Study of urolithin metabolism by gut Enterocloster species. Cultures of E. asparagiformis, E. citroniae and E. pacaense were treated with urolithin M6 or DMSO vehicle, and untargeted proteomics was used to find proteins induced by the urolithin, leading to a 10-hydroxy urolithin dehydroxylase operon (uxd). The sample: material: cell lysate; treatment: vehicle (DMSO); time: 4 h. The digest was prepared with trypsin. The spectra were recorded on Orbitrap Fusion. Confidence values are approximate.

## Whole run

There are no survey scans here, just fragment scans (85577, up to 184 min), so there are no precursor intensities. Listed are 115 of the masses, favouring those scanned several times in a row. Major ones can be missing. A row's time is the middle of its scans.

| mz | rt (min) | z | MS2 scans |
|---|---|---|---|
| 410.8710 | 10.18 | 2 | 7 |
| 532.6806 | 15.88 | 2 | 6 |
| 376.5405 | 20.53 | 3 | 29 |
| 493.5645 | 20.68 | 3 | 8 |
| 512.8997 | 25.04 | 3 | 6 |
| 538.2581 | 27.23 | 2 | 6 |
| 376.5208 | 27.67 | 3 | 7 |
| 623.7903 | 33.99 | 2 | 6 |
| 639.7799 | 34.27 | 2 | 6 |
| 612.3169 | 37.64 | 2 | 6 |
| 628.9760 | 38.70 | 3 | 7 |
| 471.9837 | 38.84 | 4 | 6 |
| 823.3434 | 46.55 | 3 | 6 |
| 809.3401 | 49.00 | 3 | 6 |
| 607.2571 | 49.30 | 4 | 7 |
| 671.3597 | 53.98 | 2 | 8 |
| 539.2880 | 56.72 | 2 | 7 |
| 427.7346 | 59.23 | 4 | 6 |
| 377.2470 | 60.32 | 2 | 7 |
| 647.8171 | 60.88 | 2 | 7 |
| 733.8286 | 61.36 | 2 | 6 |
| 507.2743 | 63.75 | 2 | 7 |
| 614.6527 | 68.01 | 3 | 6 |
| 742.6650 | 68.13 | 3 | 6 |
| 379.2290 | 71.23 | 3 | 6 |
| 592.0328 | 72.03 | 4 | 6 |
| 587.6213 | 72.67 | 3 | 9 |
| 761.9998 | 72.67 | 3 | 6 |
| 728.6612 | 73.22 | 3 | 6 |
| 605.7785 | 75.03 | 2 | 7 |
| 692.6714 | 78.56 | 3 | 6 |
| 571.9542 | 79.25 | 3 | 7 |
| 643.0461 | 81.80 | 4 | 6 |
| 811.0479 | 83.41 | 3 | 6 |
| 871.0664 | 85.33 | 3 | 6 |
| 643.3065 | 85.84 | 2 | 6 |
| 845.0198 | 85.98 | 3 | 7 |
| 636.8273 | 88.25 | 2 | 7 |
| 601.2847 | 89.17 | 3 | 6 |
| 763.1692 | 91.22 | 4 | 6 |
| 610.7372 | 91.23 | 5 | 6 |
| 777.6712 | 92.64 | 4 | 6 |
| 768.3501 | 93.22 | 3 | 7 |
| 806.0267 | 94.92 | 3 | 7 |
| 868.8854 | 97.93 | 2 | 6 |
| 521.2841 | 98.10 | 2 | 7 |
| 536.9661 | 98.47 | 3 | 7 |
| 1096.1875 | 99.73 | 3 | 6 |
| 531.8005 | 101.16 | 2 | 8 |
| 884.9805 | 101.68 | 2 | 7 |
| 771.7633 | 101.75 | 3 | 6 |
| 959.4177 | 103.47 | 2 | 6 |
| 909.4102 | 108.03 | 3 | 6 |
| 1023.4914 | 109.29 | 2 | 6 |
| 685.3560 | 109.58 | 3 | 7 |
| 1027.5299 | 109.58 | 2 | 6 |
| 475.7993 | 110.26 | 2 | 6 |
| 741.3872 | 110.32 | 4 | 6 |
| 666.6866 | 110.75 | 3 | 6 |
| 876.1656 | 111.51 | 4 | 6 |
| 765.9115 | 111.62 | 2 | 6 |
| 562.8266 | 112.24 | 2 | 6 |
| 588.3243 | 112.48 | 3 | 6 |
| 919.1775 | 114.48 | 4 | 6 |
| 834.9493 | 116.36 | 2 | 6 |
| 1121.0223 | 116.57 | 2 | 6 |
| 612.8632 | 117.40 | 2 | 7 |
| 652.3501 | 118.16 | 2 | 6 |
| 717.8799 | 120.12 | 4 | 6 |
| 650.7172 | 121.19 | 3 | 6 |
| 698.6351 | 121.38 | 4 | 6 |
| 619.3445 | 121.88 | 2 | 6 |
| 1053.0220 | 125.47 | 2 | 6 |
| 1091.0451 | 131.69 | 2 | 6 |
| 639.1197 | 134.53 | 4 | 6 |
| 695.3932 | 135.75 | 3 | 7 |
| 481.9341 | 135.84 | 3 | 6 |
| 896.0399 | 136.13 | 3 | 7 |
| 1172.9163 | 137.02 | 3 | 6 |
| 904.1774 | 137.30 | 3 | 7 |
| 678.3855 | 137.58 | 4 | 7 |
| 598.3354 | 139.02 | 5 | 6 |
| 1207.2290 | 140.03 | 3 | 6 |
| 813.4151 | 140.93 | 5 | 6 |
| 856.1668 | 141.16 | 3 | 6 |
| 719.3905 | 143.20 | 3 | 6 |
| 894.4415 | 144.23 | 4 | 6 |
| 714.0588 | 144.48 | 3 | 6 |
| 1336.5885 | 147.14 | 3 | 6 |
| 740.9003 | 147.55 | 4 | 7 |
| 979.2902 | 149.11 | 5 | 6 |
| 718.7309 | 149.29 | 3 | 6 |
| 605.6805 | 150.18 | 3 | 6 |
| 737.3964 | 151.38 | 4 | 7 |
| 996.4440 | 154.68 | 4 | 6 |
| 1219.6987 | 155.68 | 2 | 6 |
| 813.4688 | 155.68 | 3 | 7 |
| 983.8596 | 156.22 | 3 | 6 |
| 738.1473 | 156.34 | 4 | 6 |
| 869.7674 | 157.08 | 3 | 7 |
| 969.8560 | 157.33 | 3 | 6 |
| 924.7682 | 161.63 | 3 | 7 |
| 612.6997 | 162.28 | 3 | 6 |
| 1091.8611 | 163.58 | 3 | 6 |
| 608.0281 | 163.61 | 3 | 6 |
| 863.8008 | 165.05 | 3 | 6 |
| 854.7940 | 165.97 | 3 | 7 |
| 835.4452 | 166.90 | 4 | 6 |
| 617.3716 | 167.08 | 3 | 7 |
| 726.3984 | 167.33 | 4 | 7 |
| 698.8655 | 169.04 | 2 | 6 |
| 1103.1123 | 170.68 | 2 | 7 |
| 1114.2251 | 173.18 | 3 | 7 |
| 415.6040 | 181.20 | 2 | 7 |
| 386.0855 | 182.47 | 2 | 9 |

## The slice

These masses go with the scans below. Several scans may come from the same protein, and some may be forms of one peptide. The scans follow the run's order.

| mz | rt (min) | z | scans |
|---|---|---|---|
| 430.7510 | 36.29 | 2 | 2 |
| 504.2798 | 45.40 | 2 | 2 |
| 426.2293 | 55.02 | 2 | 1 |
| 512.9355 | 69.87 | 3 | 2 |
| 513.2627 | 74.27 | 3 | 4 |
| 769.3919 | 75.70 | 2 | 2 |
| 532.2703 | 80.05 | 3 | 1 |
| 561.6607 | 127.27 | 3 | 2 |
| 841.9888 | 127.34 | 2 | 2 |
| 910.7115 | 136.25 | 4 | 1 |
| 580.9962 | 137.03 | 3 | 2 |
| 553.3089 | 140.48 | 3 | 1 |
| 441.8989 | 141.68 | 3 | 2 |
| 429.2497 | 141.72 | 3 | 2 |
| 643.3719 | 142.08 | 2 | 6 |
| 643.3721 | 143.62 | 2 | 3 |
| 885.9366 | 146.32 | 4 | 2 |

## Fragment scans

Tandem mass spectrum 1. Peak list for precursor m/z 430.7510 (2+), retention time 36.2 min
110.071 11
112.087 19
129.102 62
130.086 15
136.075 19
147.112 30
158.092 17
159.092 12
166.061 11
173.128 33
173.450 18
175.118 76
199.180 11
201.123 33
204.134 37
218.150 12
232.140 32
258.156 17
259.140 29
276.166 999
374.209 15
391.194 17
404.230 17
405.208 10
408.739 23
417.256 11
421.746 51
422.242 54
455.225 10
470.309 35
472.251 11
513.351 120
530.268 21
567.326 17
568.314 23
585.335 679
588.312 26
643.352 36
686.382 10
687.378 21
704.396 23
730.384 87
Ranking:
1) ISIRDTR, 80%
From: Phosphoenolpyruvate carboxykinase (ATP) (pckA, A0A3E2VHP9, Enterocloster citroniae), if the peptide is right
Fragment matches: y1 175.12; y2 276.17; y3 391.19; y6²⁺ 374.21; b2 201.12; b4 470.31; b5 585.34; b6 686.38; y1-NH3 158.09; y2-H2O 258.16; y2-NH3 259.14; y4-NH3 530.27; y5-NH3 643.35; y6-NH3 730.38; b5-H2O 567.33; b5-NH3 568.31; a2 173.13; prec-H2O²⁺ 421.75; prec-NH3²⁺ 422.24; int(SIRD) 472.25; R-NH3 immonium 112.09

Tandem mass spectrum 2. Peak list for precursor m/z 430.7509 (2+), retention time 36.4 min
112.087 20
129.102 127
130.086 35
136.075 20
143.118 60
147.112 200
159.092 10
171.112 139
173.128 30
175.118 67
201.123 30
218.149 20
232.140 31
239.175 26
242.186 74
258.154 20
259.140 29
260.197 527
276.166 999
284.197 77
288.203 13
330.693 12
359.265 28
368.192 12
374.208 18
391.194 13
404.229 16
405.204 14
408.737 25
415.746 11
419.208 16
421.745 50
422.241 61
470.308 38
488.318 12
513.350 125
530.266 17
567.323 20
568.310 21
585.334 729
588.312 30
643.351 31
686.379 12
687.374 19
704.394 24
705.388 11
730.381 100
Ranking:
1) ISIRDTR, 75%
From: Phosphoenolpyruvate carboxykinase (ATP) (pckA, A0A3E2VHP9, Enterocloster citroniae), if the peptide is right
Fragment matches: y1 175.12; y2 276.17; y3 391.19; y5²⁺ 330.69; y6²⁺ 374.21; b2 201.12; b4 470.31; b5 585.33; b6 686.38; y2-H2O 258.15; y2-NH3 259.14; y4-NH3 530.27; y5-NH3 643.35; y6-NH3 730.38; b5-H2O 567.32; b5-NH3 568.31; a2 173.13; prec-H2O²⁺ 421.75; prec-NH3²⁺ 422.24; R-NH3 immonium 112.09

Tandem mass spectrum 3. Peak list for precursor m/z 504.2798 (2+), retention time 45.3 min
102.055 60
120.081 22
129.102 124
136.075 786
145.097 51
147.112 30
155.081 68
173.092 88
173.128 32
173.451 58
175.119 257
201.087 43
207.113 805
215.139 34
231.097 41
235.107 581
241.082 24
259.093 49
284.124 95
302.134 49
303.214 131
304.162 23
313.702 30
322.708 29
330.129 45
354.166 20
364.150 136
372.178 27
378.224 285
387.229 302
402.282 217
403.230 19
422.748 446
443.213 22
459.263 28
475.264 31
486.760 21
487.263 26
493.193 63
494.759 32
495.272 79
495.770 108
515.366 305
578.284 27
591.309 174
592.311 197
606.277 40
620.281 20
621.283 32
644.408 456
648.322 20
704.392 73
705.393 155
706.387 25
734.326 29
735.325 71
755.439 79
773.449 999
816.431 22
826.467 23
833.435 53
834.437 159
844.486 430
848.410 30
Ranking:
1) YAEELVKR, 99%
From: Phosphoenolpyruvate carboxykinase (ATP) (pckA, A0A3E2VHP9, Enterocloster citroniae)
Fragment matches: y1 175.12; y2 303.21; y3 402.28; y4 515.37; y5 644.41; y5²⁺ 322.71; y6 773.45; y6²⁺ 387.23; y7 844.49; y7²⁺ 422.75; b2 235.11; b3 364.15; b4 493.19; b5 606.28; b7 833.44; y5-H2O²⁺ 313.70; y6-H2O 755.44; y6-H2O²⁺ 378.22; a2 207.11; a5 578.28; prec-H2O²⁺ 495.27; prec-NH3²⁺ 495.77; int(AE-CO) 173.09; int(AE) 201.09; int(EE-CO) 231.10; int(EE-H2O) 241.08; int(EE) 259.09; int(AEE) 330.13; int(EEL-H2O) 354.17; int(EEL) 372.18; int(AEEL) 443.21; E immonium 102.06; Y immonium 136.08

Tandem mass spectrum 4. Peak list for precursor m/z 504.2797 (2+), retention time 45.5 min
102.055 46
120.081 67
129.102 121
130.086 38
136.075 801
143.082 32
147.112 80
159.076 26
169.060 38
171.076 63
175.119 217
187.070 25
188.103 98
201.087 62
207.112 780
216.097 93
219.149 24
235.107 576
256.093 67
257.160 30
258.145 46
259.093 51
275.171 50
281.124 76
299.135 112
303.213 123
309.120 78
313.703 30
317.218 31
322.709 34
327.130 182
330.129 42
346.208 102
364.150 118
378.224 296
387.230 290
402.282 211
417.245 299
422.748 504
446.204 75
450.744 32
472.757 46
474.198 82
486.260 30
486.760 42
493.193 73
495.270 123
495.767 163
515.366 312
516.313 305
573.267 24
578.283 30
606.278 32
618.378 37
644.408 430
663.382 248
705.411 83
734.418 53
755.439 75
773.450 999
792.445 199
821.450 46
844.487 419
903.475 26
The same precursor as scan 3 and at about the same time. Recurring here: that scan's y3, y4, y5, y5²⁺, y6, y6²⁺, y7 and y7²⁺.
Ranking:
1) YAEELVKR, 99%
From: Phosphoenolpyruvate carboxykinase (ATP) (pckA, A0A3E2VHP9, Enterocloster citroniae)
Fragment matches: y1 175.12; y2 303.21; y3 402.28; y4 515.37; y5 644.41; y5²⁺ 322.71; y6 773.45; y6²⁺ 387.23; y7 844.49; y7²⁺ 422.75; b2 235.11; b3 364.15; b4 493.19; b5 606.28; y5-H2O²⁺ 313.70; y6-H2O 755.44; y6-H2O²⁺ 378.22; a2 207.11; a5 578.28; prec-H2O²⁺ 495.27; prec-NH3²⁺ 495.77; int(AE) 201.09; int(EE) 259.09; int(AEE) 330.13; E immonium 102.06; Y immonium 136.08
Probable second peptide in the scan: EGSAFVAAQK, charge 2, m/z 504.26; its peaks: y1 147.11; b2 187.07; y2 275.17; y3 346.21; y4 417.25; y5 516.31; y6 663.38; y7 734.42; y8 821.45

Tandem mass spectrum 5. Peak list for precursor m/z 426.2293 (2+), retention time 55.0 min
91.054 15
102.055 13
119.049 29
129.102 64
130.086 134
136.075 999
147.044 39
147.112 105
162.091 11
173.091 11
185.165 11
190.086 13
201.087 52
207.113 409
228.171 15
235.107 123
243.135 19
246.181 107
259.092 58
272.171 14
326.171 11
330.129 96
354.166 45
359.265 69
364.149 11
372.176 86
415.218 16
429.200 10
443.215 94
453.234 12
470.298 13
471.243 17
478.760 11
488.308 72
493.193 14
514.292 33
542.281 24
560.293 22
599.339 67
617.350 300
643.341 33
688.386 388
Against scan 4, the neutral mass is about 156.10 Da lighter. Shared peaks include that scan's b2, b3 and b4. Moved by the same mass: scan 4's y2 to 147.11 (y1 here), y3 to 246.18 (y2 here), y4 to 359.27 (y3 here), y5 to 488.31 (y4 here), y6 to 617.35 (y5 here).
Ranking:
1) YAEELVK, 99%
From: Phosphoenolpyruvate carboxykinase (ATP) (pckA, A0A3E2VHP9, Enterocloster citroniae)
Fragment matches: y1 147.11; y2 246.18; y3 359.27; y4 488.31; y5 617.35; y6 688.39; b2 235.11; b3 364.15; b4 493.19; y1-H2O 129.10; y1-NH3 130.09; y2-H2O 228.17; y4-H2O 470.30; y5-H2O 599.34; a2 207.11; int(AE-CO) 173.09; int(AE) 201.09; int(EL) 243.14; int(EE) 259.09; int(AEE) 330.13; int(EEL-H2O) 354.17; int(EEL) 372.18; int(AEEL) 443.22; int(EELV) 471.24; E immonium 102.06; Y immonium 136.08

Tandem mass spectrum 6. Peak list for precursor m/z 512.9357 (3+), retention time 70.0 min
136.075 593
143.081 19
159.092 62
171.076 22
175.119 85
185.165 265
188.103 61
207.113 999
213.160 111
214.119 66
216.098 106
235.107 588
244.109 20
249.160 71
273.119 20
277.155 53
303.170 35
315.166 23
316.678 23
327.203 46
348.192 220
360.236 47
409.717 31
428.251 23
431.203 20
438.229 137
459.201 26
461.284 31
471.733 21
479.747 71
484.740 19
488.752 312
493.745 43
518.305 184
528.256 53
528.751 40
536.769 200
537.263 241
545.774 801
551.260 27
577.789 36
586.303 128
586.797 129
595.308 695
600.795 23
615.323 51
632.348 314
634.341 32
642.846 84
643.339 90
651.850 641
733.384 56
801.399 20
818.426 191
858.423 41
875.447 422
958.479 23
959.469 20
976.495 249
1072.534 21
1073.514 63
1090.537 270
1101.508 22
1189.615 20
Ranking:
1) AYLVNTGWNGTGKR, 99%
From: Phosphoenolpyruvate carboxykinase (ATP) (pckA, A0A3E2VHP9, Enterocloster citroniae)
Fragment matches: y1 175.12; y3 360.24; y4 461.28; y5 518.31; y6 632.35; y6²⁺ 316.68; y7 818.43; y7²⁺ 409.72; y8 875.45; y8²⁺ 438.23; y9 976.50; y9²⁺ 488.75; y10 1090.54; y10²⁺ 545.77; y11 1189.62; y11²⁺ 595.31; y12²⁺ 651.85; y13²⁺ 733.38; b2 235.11; b3 348.19; y6-NH3 615.32; y7-NH3 801.40; y8-NH3 858.42; y9-H2O 958.48; y9-NH3 959.47; y9-H2O²⁺ 479.75; y10-H2O 1072.53; y10-NH3 1073.51; y10-H2O²⁺ 536.77; y10-NH3²⁺ 537.26; y11-H2O²⁺ 586.30; y11-NH3²⁺ 586.80; y12-H2O²⁺ 642.85; y12-NH3²⁺ 643.34; a2 207.11; int(LV-CO) 185.17; int(NT-CO) 188.10; int(LV) 213.16; int(VN) 214.12; int(NT) 216.10; int(GW) 244.11; int(YL-CO) 249.16; int(NTG) 273.12; int(YL) 277.16; int(VNT) 315.17; int(LVN) 327.20; int(LVNT) 428.25; int(NTGW) 459.20; Y immonium 136.08; W immonium 159.09

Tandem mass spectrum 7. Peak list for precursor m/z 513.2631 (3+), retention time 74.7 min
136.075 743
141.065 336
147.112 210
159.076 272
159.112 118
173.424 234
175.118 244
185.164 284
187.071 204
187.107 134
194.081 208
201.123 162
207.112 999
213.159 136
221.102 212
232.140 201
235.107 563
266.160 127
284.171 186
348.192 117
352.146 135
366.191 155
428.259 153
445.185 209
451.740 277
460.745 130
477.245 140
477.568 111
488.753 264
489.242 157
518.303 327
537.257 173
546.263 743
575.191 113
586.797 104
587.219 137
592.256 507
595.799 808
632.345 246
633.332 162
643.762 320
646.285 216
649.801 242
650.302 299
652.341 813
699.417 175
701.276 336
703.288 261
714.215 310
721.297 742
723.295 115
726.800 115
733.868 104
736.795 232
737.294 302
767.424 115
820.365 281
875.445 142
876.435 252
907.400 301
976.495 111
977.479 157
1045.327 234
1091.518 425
Compared with scan 6, the neutral mass is about 0.98 Da heavier. Shared peaks include scan 6's b2, b3, y1, y5, y6, y8, y9 and y9²⁺. Shifted by that mass, divided by the ion's charge: that scan's y10 to 1091.52, y10²⁺ to 546.26, y11²⁺ to 595.80, y12²⁺ to 652.34, y13²⁺ to 733.87.
Ranking:
1) AYLVN[Deamidated]TGWNGTGKR, 50%
2) AYLVNTGWN[Deamidated]GTGKR, 45%
Positional isomers that this scan does not fully resolve.
From: Phosphoenolpyruvate carboxykinase (ATP) (pckA, A0A3E2VHP9, Enterocloster citroniae)
Fragment matches, taking the likeliest candidate: y1 175.12; y5 518.30; y6 632.35; y8 875.45; y9 976.50; y9²⁺ 488.75; y10 1091.52; y10²⁺ 546.26; y11²⁺ 595.80; y12²⁺ 652.34; y13²⁺ 733.87; b2 235.11; b3 348.19; y10-H2O²⁺ 537.26; y11-H2O²⁺ 586.80; a2 207.11; Y immonium 136.08

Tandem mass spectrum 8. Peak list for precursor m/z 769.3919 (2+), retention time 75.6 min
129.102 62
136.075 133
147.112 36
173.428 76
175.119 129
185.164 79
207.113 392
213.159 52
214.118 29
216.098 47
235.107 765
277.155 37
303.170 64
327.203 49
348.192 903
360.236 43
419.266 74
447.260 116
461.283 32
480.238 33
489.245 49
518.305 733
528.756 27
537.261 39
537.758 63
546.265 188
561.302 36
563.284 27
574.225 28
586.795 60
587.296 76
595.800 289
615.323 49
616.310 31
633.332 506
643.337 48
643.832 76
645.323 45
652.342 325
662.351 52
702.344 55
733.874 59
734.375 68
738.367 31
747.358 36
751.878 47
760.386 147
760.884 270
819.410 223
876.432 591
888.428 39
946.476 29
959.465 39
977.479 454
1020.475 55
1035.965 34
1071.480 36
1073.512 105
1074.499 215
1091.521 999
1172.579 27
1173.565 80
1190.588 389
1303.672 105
Against scan 6, this peptide measures about 0.98 Da heavier. Recurring here: scan 6's b2, b3, y1, y3, y4 and y5. Moved by the same mass, divided by the ion's charge: scan 6's y6 to 633.33, y7 to 819.41, y8 to 876.43, y9 to 977.48, y9²⁺ to 489.25.
Ranking:
1) AYLVNTGWN[Deamidated]GTGKR, 99%
From: Phosphoenolpyruvate carboxykinase (ATP) (pckA, A0A3E2VHP9, Enterocloster citroniae)
Fragment matches: y1 175.12; y3 360.24; y4 461.28; y5 518.31; y6 633.33; y7 819.41; y8 876.43; y9 977.48; y9²⁺ 489.25; y10 1091.52; y10²⁺ 546.27; y11 1190.59; y11²⁺ 595.80; y12 1303.67; y12²⁺ 652.34; y13²⁺ 733.87; b2 235.11; b3 348.19; b4 447.26; b5 561.30; b6 662.35; b9 1020.48; y6-H2O 615.32; y6-NH3 616.31; y9-H2O 959.47; y9-H2O²⁺ 480.24; y10-H2O 1073.51; y10-NH3 1074.50; y10-H2O²⁺ 537.26; y11-H2O 1172.58; y11-NH3 1173.57; y11-H2O²⁺ 586.80; y12-H2O²⁺ 643.34; y12-NH3²⁺ 643.83; b6-NH3 645.32; b7-NH3 702.34; b8-NH3 888.43; a2 207.11; a4 419.27; prec-H2O²⁺ 760.39; prec-NH3²⁺ 760.88; int(LV-CO) 185.16; int(LV) 213.16; int(VN) 214.12; int(NT) 216.10; int(YL) 277.16; int(LVN) 327.20; Y immonium 136.08; y11-H2O²⁺ isotope 587.30; y13²⁺ isotope 734.38

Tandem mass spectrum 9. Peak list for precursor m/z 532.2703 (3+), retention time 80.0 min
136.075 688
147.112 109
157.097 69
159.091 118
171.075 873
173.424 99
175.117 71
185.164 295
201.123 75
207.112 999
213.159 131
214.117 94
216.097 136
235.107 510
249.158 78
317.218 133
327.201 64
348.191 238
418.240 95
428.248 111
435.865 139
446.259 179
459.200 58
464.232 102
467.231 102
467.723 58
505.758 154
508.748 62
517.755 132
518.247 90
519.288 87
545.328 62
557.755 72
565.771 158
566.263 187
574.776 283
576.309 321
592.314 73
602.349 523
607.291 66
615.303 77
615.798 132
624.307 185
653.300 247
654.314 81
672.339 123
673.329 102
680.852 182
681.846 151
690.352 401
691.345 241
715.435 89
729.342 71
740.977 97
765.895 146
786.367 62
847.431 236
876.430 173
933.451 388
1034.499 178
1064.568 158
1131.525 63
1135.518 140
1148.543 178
Compared with scan 6, this peptide measures about 58.00 Da heavier. Shared peaks include scan 6's b2, b3 and y1. Moved by the same mass: that scan's y3 to 418.24, y4 to 519.29, y5 to 576.31, y6 to 690.35, y7 to 876.43.
Ranking:
1) AYLVNTGWNGTGK[Carboxymethyl]R, 70%
From: Phosphoenolpyruvate carboxykinase (ATP) (pckA, A0A3E2VHP9, Enterocloster citroniae), if the peptide is right
Fragment matches: y1 175.12; y3 418.24; y4 519.29; y5 576.31; y6 690.35; y7 876.43; y8 933.45; y8²⁺ 467.23; y9 1034.50; y9²⁺ 517.76; y10 1148.54; y10²⁺ 574.78; y11²⁺ 624.31; y12²⁺ 680.85; b2 235.11; b3 348.19; y6-H2O 672.34; y6-NH3 673.33; y9-H2O²⁺ 508.75; y10-NH3 1131.53; y10-H2O²⁺ 565.77; y10-NH3²⁺ 566.26; y11-H2O²⁺ 615.30; y11-NH3²⁺ 615.80; a2 207.11; int(LV-CO) 185.16; int(LV) 213.16; int(VN) 214.12; int(NT) 216.10; int(LVN) 327.20; int(LVNT) 428.25; int(NTGW) 459.20; Y immonium 136.08; W immonium 159.09

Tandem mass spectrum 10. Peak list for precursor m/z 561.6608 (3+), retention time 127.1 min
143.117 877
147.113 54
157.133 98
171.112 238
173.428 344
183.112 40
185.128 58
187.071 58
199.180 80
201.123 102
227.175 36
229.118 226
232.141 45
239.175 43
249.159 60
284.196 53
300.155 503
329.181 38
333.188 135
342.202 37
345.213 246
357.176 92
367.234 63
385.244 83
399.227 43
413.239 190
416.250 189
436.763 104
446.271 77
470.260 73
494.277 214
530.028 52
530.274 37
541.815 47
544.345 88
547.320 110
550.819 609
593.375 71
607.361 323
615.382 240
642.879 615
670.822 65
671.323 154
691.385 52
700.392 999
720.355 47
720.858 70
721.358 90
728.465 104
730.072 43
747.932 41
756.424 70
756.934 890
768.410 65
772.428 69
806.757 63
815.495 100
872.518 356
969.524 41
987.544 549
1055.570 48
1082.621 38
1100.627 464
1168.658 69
Ranking:
1) GIIDAILDGSIAKAPTK, 99%
From: Phosphoenolpyruvate carboxykinase (ATP) (pckA, A0A3E2VHP9, Enterocloster citroniae)
Fragment matches: y1 147.11; y3 345.21; y4 416.25; y5 544.35; y6 615.38; y7 728.47; y8 815.50; y9 872.52; y9²⁺ 436.76; y10 987.54; y10²⁺ 494.28; y11 1100.63; y11²⁺ 550.82; y12²⁺ 607.36; y13²⁺ 642.88; y14²⁺ 700.39; y15²⁺ 756.93; b2 171.11; b3 284.20; b4 399.23; b5 470.26; y11-H2O 1082.62; y11-H2O²⁺ 541.82; y14-H2O²⁺ 691.39; y15-H2O²⁺ 747.93; a2 143.12; int(AI-CO) 157.13; int(SI-H2O) 183.11; int(AI) 185.13; int(DA) 187.07; int(II-CO) 199.18; int(SI) 201.12; int(II) 227.18; int(ID) 229.12; int(IDA) 300.16; int(GSIA) 329.18; int(IID) 342.20; int(IIDA) 413.24

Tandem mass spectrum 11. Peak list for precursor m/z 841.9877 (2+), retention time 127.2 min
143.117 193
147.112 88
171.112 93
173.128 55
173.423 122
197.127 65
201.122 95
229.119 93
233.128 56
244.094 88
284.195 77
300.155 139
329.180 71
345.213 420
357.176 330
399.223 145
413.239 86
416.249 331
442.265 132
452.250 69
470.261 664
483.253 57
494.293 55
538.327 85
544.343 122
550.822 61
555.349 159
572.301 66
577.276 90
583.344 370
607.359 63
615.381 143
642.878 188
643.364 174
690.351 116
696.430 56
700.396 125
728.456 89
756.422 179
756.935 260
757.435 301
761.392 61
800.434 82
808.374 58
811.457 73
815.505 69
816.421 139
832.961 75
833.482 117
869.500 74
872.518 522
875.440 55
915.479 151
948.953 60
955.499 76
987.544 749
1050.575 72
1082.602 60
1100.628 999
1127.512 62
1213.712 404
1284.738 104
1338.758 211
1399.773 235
Same neutral mass as scan 10, in a different charge state and at about the same time. Recurring here: that scan's y9, y10, y11, y11²⁺, y12²⁺, y13²⁺, y14²⁺ and y15²⁺.
Ranking:
1) GIIDAILDGSIAKAPTK, 99%
From: Phosphoenolpyruvate carboxykinase (ATP) (pckA, A0A3E2VHP9, Enterocloster citroniae)
Fragment matches: y1 147.11; y3 345.21; y4 416.25; y5 544.34; y6 615.38; y7 728.46; y8 815.51; y9 872.52; y10 987.54; y11 1100.63; y11²⁺ 550.82; y12 1213.71; y12²⁺ 607.36; y13 1284.74; y13²⁺ 642.88; y14 1399.77; y14²⁺ 700.40; y15²⁺ 756.94; b2 171.11; b3 284.20; b4 399.22; b5 470.26; b6 583.34; b7 696.43; b8 811.46; b10 955.50; b14 1338.76; b5-H2O 452.25; b11-H2O 1050.58; a2 143.12; a5 442.27; a6 555.35; prec-NH3²⁺ 833.48; int(SI-CO) 173.13; int(SI) 201.12; int(ID) 229.12; int(IDA) 300.16; int(GSIA) 329.18; int(IIDA) 413.24; y15²⁺ isotope 757.44

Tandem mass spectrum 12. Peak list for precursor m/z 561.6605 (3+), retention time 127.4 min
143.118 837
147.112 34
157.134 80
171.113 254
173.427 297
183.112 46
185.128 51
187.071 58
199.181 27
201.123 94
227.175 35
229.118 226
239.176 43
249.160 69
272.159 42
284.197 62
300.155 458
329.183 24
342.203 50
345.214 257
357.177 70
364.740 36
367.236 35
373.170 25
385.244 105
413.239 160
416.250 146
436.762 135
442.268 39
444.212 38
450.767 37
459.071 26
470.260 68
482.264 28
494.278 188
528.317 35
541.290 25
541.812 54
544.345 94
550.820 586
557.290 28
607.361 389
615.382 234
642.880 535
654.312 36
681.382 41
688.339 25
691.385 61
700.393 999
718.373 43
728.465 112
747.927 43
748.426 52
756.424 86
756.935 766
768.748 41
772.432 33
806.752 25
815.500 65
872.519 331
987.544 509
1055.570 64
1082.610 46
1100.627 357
Same precursor as scan 10 and at about the same time. Shared peaks include that scan's y10, y10²⁺, y11, y11²⁺, y12²⁺, y13²⁺, y14²⁺ and y15²⁺.
Ranking:
1) GIIDAILDGSIAKAPTK, 99%
From: Phosphoenolpyruvate carboxykinase (ATP) (pckA, A0A3E2VHP9, Enterocloster citroniae)
Fragment matches: y1 147.11; y3 345.21; y4 416.25; y5 544.35; y6 615.38; y7 728.47; y7²⁺ 364.74; y8 815.50; y9 872.52; y9²⁺ 436.76; y10 987.54; y10²⁺ 494.28; y11 1100.63; y11²⁺ 550.82; y12²⁺ 607.36; y13²⁺ 642.88; y14²⁺ 700.39; y15²⁺ 756.94; b2 171.11; b3 284.20; b5 470.26; y11-H2O 1082.61; y11-H2O²⁺ 541.81; y14-H2O²⁺ 691.39; y15-H2O²⁺ 747.93; y15-NH3²⁺ 748.43; a2 143.12; a5 442.27; int(AI-CO) 157.13; int(SI-H2O) 183.11; int(AI) 185.13; int(DA) 187.07; int(II-CO) 199.18; int(SI) 201.12; int(II) 227.18; int(ID) 229.12; int(SIA) 272.16; int(IDA) 300.16; int(GSIA) 329.18; int(IID) 342.20; int(LDGS) 373.17; int(IIDA) 413.24

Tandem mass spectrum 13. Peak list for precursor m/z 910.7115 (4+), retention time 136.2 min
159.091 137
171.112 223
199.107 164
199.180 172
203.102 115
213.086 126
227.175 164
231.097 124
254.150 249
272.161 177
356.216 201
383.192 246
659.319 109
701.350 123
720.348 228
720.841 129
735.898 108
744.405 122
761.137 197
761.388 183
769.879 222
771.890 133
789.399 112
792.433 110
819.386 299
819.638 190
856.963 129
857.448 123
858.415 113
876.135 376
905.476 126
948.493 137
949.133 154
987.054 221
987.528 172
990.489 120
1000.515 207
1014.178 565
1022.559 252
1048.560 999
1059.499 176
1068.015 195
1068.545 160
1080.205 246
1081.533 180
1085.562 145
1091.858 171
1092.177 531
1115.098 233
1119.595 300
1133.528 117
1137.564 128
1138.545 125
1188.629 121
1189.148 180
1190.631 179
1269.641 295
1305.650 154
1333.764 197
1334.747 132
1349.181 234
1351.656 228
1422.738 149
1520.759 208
Ranking:
1) GITEPTPTFSAC[+58.0055]FGQAFLELHPTKYAEELVKR as its M+1 isotope, 90%
From: Phosphoenolpyruvate carboxykinase (ATP) (pckA, A0A3E2VHP9, Enterocloster citroniae)
Fragment matches: y11 1333.76; y12²⁺ 735.90; y13²⁺ 792.43; y14²⁺ 856.96; y16²⁺ 987.05; y17²⁺ 1022.56; y19²⁺ 1115.10; y20²⁺ 1188.63; y26²⁺ 1520.76; y26³⁺ 1014.18; y28³⁺ 1080.21; b2 171.11; b3 272.16; b3-H2O 254.15; b4-H2O 383.19; int(LEL) 356.22

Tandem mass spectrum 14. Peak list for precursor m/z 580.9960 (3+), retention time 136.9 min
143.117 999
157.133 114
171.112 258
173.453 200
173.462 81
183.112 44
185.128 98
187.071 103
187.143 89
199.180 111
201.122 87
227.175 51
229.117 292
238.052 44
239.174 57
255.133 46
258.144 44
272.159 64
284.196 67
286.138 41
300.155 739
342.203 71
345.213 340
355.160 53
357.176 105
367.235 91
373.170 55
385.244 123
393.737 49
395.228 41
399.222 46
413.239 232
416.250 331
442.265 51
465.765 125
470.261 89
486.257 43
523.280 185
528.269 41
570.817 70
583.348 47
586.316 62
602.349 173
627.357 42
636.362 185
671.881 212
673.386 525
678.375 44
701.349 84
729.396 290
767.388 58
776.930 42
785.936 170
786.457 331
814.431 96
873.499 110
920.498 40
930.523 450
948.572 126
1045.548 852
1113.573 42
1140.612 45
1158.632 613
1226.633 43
Against scan 11, this peptide measures about 58.01 Da heavier. Shared peaks include that scan's b2, b3, b4, b5, b6, y3 and y4. Shifted by that mass: scan 11's y5 to 602.35, y6 to 673.39, y8 to 873.50, y9 to 930.52, y10 to 1045.55.
Ranking:
1) GIIDAILDGSIAK[Carboxymethyl]APTK, 75%
From: Phosphoenolpyruvate carboxykinase (ATP) (pckA, A0A3E2VHP9, Enterocloster citroniae), if the peptide is right
Fragment matches: y3 345.21; y4 416.25; y5 602.35; y6 673.39; y7²⁺ 393.74; y8 873.50; y9 930.52; y9²⁺ 465.77; y10 1045.55; y10²⁺ 523.28; y11 1158.63; y12²⁺ 636.36; y13²⁺ 671.88; y14²⁺ 729.40; y15²⁺ 785.94; b2 171.11; b3 284.20; b4 399.22; b5 470.26; b6 583.35; y11-H2O²⁺ 570.82; y12-H2O²⁺ 627.36; y15-H2O²⁺ 776.93; a2 143.12; a5 442.27; int(AI-CO) 157.13; int(SI-H2O) 183.11; int(AI) 185.13; int(DA) 187.07; int(II-CO) 199.18; int(SI) 201.12; int(II) 227.18; int(ID) 229.12; int(AK[Carboxymethyl]) 258.14; int(SIA) 272.16; int(LDG) 286.14; int(IDA) 300.16; int(IID) 342.20; int(LDGS) 373.17; int(IIDA) 413.24

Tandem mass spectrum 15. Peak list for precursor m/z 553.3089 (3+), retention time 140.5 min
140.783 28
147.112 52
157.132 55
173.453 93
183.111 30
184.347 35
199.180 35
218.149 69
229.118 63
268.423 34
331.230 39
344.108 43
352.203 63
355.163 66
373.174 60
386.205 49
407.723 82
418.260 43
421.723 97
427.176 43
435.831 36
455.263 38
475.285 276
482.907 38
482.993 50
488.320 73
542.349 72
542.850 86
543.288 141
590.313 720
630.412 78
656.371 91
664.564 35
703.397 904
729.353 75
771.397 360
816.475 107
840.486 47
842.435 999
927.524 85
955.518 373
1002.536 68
Ranking:
1) DTRGIIDAILDGSIAK, 99%
From: Phosphoenolpyruvate carboxykinase (ATP) (pckA, A0A3E2VHP9, Enterocloster citroniae)
Fragment matches: y1 147.11; y2 218.15; y3 331.23; y4 418.26; y5 475.29; y6 590.31; y7 703.40; y7²⁺ 352.20; y8 816.48; y10 1002.54; b5 543.29; b6 656.37; b7 771.40; b7²⁺ 386.21; b8 842.44; b8²⁺ 421.72; b9 955.52; a9 927.52; int(ID) 229.12

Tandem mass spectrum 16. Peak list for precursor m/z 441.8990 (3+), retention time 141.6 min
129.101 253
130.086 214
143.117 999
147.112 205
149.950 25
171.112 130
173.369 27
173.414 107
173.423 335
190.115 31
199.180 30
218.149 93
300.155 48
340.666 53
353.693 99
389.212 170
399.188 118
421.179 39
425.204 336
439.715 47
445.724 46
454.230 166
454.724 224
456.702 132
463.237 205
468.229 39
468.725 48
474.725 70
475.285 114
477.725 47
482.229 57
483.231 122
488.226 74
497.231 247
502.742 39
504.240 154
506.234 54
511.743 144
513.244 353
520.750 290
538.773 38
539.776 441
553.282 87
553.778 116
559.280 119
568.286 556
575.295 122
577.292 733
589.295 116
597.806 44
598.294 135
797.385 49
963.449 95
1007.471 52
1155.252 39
Relative to scan 15, the neutral mass is about 334.23 Da lighter. Shared peaks include that scan's y1, y2 and y5.
Ranking:
1) GIIDAILDGSIAK + a calcium ion in place of two protons (+37.947 Da) (site open), 90%
From: Phosphoenolpyruvate carboxykinase (ATP) (pckA, A0A3E2VHP9, Enterocloster citroniae)
Fragment matches: y1 147.11; y2 218.15; y5 475.29; y9²⁺ 463.24; y10²⁺ 520.75; y11²⁺ 577.29; b2 171.11; y1-H2O 129.10; y1-NH3 130.09; y9-H2O²⁺ 454.23; y9-NH3²⁺ 454.72; y10-H2O²⁺ 511.74; y11-H2O²⁺ 568.29; a2 143.12; int(IDA) 300.16

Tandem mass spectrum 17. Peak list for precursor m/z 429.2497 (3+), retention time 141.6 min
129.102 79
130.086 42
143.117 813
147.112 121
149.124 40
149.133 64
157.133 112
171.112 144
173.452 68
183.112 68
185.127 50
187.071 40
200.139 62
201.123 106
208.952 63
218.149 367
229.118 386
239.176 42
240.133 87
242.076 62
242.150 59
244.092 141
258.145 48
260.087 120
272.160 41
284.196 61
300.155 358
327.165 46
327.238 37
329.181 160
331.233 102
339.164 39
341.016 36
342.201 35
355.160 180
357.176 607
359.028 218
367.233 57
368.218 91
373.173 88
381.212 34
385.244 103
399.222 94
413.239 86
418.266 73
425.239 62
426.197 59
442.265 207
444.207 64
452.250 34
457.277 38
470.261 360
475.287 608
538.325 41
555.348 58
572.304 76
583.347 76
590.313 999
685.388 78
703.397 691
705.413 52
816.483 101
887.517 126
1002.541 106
Relative to scan 16, the neutral mass is about 37.95 Da lighter. Shared peaks include scan 16's b2, y1, y2 and y5.
Ranking:
1) GIIDAILDGSIAK, 99%
From: Phosphoenolpyruvate carboxykinase (ATP) (pckA, A0A3E2VHP9, Enterocloster citroniae)
Fragment matches: y1 147.11; y2 218.15; y3 331.23; y4 418.27; y5 475.29; y6 590.31; y7 703.40; y8 816.48; y9 887.52; y10 1002.54; b2 171.11; b3 284.20; b4 399.22; b5 470.26; b6 583.35; y1-H2O 129.10; y1-NH3 130.09; y2-H2O 200.14; y2-NH3 201.12; y5-H2O 457.28; y6-H2O 572.30; y7-H2O 685.39; b4-H2O 381.21; b5-H2O 452.25; a2 143.12; a5 442.27; a6 555.35; int(AI-CO) 157.13; int(AI) 185.13; int(DA) 187.07; int(ID) 229.12; int(GSI-H2O) 240.13; int(DGS-H2O) 242.08; int(GSI) 258.15; int(DGS) 260.09; int(SIA) 272.16; int(IDA) 300.16; int(GSIA) 329.18; int(IID) 342.20; int(LDGS) 373.17; int(IIDA) 413.24

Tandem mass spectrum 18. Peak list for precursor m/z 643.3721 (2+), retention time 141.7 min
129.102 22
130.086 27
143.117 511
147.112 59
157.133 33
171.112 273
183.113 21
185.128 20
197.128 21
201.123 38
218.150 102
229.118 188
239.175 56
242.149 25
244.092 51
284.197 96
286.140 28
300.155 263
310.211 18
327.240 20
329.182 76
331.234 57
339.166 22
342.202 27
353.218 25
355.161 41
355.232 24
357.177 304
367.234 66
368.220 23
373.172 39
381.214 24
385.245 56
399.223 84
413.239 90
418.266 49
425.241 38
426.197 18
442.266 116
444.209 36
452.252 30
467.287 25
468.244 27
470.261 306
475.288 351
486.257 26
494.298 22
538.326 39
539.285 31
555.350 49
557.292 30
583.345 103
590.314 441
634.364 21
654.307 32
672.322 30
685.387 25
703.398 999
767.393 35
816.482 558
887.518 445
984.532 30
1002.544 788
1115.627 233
The same neutral mass as scan 17, at another charge and at about the same time. Shared peaks include that scan's y3, y4, y5, y6, y7, y8, y9 and y10.
Ranking:
1) GIIDAILDGSIAK, 99%
From: Phosphoenolpyruvate carboxykinase (ATP) (pckA, A0A3E2VHP9, Enterocloster citroniae)
Fragment matches: y1 147.11; y2 218.15; y3 331.23; y4 418.27; y5 475.29; y6 590.31; y7 703.40; y8 816.48; y9 887.52; y10 1002.54; y11 1115.63; b2 171.11; b3 284.20; b4 399.22; b5 470.26; b6 583.35; y1-H2O 129.10; y1-NH3 130.09; y2-NH3 201.12; y7-H2O 685.39; y10-H2O 984.53; b4-H2O 381.21; b5-H2O 452.25; a2 143.12; a5 442.27; a6 555.35; prec-H2O²⁺ 634.36; int(AI-CO) 157.13; int(AI) 185.13; int(ID) 229.12; int(LDG) 286.14; int(IDA) 300.16; int(GSIA) 329.18; int(IID) 342.20; int(LDGS) 373.17; int(IIDA) 413.24

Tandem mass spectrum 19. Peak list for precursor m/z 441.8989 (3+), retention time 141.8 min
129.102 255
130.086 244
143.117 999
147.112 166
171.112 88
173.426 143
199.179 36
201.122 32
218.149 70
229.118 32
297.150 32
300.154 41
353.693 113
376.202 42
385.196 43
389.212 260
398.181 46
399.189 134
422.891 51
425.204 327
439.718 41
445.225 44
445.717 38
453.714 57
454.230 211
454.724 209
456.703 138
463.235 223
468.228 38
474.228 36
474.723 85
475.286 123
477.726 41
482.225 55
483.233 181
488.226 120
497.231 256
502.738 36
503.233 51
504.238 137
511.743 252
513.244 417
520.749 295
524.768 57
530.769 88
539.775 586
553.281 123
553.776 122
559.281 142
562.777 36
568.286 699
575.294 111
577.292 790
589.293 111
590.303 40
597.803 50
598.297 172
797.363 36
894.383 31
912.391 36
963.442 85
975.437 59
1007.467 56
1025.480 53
Same precursor as scan 16 and at about the same time. The peaks in common include that scan's b2, y1, y2, y5, y9²⁺, y10²⁺ and y11²⁺.
Ranking:
1) GIIDAILDGSIAK and a calcium ion in place of two protons (+37.947 Da), position not fixed by the fragments, 90%
From: Phosphoenolpyruvate carboxykinase (ATP) (pckA, A0A3E2VHP9, Enterocloster citroniae)
Fragment matches: y1 147.11; y2 218.15; y5 475.29; y9²⁺ 463.24; y10²⁺ 520.75; y11²⁺ 577.29; y11³⁺ 385.20; y12³⁺ 422.89; b2 171.11; y1-H2O 129.10; y1-NH3 130.09; y2-NH3 201.12; y9-H2O²⁺ 454.23; y9-NH3²⁺ 454.72; y10-H2O²⁺ 511.74; y11-H2O²⁺ 568.29; b10-H2O 975.44; a2 143.12; int(ID) 229.12; int(IDA) 300.15

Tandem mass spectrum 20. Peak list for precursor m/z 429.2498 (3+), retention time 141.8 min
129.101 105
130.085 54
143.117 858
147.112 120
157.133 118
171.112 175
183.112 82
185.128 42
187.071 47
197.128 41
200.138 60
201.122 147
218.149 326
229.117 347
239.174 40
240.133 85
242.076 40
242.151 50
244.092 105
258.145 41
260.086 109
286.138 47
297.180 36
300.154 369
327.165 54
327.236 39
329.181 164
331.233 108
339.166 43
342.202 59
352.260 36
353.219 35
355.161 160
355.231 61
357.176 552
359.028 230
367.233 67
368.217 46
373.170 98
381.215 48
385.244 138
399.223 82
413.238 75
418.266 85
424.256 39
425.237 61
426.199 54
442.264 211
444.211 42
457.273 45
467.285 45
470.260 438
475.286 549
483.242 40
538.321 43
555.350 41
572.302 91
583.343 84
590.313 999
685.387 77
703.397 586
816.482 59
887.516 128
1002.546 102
The same precursor as scan 17 and at about the same time. Recurring here: that scan's y3, y4, y5, y6, y7, y8, y9 and y10.
Ranking:
1) GIIDAILDGSIAK, 99%
From: Phosphoenolpyruvate carboxykinase (ATP) (pckA, A0A3E2VHP9, Enterocloster citroniae)
Fragment matches: y1 147.11; y2 218.15; y3 331.23; y4 418.27; y5 475.29; y6 590.31; y7 703.40; y8 816.48; y9 887.52; y10 1002.55; b2 171.11; b4 399.22; b5 470.26; b6 583.34; y1-H2O 129.10; y1-NH3 130.09; y2-H2O 200.14; y2-NH3 201.12; y5-H2O 457.27; y6-H2O 572.30; y7-H2O 685.39; b4-H2O 381.22; a2 143.12; a5 442.26; a6 555.35; int(AI-CO) 157.13; int(AI) 185.13; int(DA) 187.07; int(ID) 229.12; int(GSI-H2O) 240.13; int(DGS-H2O) 242.08; int(GSI) 258.15; int(DGS) 260.09; int(LDG) 286.14; int(IDA) 300.15; int(GSIA) 329.18; int(IID) 342.20; int(LDGS) 373.17; int(IIDA) 413.24

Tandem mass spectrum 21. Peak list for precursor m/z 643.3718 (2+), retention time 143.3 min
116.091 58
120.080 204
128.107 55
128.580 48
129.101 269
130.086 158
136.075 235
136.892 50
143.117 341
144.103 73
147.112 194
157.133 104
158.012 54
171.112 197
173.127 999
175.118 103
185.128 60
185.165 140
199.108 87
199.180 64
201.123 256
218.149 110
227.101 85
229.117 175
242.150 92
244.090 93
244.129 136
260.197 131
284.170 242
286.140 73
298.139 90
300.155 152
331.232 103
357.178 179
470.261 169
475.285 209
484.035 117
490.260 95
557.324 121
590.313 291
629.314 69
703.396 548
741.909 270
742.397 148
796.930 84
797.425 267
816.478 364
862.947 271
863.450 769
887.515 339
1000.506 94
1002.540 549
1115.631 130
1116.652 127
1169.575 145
Same precursor as scan 18, but 2 min later. Shared peaks include that scan's y3, y5, y6, y7, y8, y9, y10 and y11.
Ranking:
1) GIIDAILDGSIAK, 99%
From: Phosphoenolpyruvate carboxykinase (ATP) (pckA, A0A3E2VHP9, Enterocloster citroniae)
Fragment matches: y1 147.11; y2 218.15; y3 331.23; y5 475.29; y6 590.31; y7 703.40; y8 816.48; y9 887.52; y10 1002.54; y11 1115.63; b2 171.11; b5 470.26; y1-H2O 129.10; y1-NH3 130.09; y2-NH3 201.12; a2 143.12; int(LDG) 286.14; int(IDA) 300.16

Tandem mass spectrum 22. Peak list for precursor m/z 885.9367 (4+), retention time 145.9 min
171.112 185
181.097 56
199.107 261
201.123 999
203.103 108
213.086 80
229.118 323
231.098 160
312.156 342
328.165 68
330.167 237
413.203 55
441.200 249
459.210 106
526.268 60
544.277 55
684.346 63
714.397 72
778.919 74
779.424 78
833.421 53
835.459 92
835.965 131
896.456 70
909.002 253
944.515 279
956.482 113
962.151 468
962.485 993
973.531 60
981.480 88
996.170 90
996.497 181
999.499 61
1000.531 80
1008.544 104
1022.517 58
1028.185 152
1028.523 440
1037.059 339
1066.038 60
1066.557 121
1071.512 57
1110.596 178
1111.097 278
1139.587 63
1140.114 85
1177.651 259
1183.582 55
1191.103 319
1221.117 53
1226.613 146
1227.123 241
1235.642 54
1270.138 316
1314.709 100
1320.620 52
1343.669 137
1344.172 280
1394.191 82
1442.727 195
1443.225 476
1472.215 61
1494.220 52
Ranking: not identified

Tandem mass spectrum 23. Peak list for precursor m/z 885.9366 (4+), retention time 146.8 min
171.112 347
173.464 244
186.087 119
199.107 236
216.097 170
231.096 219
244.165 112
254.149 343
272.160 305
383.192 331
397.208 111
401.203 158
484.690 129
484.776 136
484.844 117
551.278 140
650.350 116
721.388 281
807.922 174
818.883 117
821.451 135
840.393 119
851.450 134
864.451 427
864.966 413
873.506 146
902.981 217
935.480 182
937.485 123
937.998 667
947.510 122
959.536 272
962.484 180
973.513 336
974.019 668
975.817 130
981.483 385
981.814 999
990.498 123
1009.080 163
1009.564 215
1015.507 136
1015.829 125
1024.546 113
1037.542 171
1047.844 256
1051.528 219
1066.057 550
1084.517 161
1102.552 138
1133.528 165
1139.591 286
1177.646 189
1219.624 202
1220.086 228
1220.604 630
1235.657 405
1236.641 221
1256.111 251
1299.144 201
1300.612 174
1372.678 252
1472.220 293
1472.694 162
Ranking:
1) GITEPTPTFSAC[+58.0055]FGQAFLELHPTK[+58.0055]YAEELVK, 35%
From: Phosphoenolpyruvate carboxykinase (ATP) (pckA, A0A3E2VHP9, Enterocloster citroniae), if the peptide is right
Fragment matches: y7 851.45; y8 1037.54; y10 1235.66; y13²⁺ 807.92; y14²⁺ 864.45; y15²⁺ 938.00; y16²⁺ 973.51; y18²⁺ 1066.06; y19²⁺ 1139.59; y20²⁺ 1220.09; y22²⁺ 1299.14; y23²⁺ 1372.68; y25³⁺ 981.48; b2 171.11; b3 272.16; b4 401.20; b11 1102.55; b3-H2O 254.15; b4-H2O 383.19; b11-H2O 1084.52; a3 244.17; int(PTPT) 397.21; y16²⁺ isotope 974.02; y25³⁺ isotope 981.81

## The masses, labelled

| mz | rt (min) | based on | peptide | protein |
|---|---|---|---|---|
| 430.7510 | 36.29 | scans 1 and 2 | ISIRDTR (uncertain) | pckA, if the peptide is right |
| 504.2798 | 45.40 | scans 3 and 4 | YAEELVKR | pckA |
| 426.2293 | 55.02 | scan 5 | YAEELVK | pckA |
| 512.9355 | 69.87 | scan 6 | AYLVNTGWNGTGKR | pckA |
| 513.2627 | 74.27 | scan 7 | AYLVN[Deamidated]TGWNGTGKR (site uncertain) | pckA |
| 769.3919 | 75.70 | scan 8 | AYLVNTGWN[Deamidated]GTGKR | pckA |
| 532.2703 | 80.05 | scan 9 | AYLVNTGWNGTGK[Carboxymethyl]R (uncertain) | pckA, if the peptide is right |
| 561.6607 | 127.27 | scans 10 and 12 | GIIDAILDGSIAKAPTK | pckA |
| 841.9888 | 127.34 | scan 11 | GIIDAILDGSIAKAPTK | pckA |
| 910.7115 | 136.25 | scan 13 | GITEPTPTFSAC[+58.0055]FGQAFLELHPTKYAEELVKR as its M+1 isotope | pckA |
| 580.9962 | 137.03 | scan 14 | GIIDAILDGSIAK[Carboxymethyl]APTK (uncertain) | pckA, if the peptide is right |
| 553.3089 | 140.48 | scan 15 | DTRGIIDAILDGSIAK | pckA |
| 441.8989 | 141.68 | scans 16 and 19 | GIIDAILDGSIAK plus a calcium ion in place of two protons (+37.947 Da), site not determined | pckA |
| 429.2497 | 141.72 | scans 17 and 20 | GIIDAILDGSIAK | pckA |
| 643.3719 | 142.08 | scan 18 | GIIDAILDGSIAK | pckA |
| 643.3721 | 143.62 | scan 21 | GIIDAILDGSIAK | pckA |
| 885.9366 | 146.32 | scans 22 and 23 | GITEPTPTFSAC[+58.0055]FGQAFLELHPTK[+58.0055]YAEELVK (only a guess) | pckA, if the peptide is right |

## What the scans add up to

- Scans 3, 4, 5, 6, 7, 8, 10, 11, 12, 13, 15, 16, 17, 18, 19, 20 and 21: 7 peptides of Phosphoenolpyruvate carboxykinase (ATP) (pckA, A0A3E2VHP9, Enterocloster citroniae). These scans cover residues 391-422, 430-443 and 448-467 of its 534 residues. Scans 1, 2, 9, 14 and 23 may belong here too.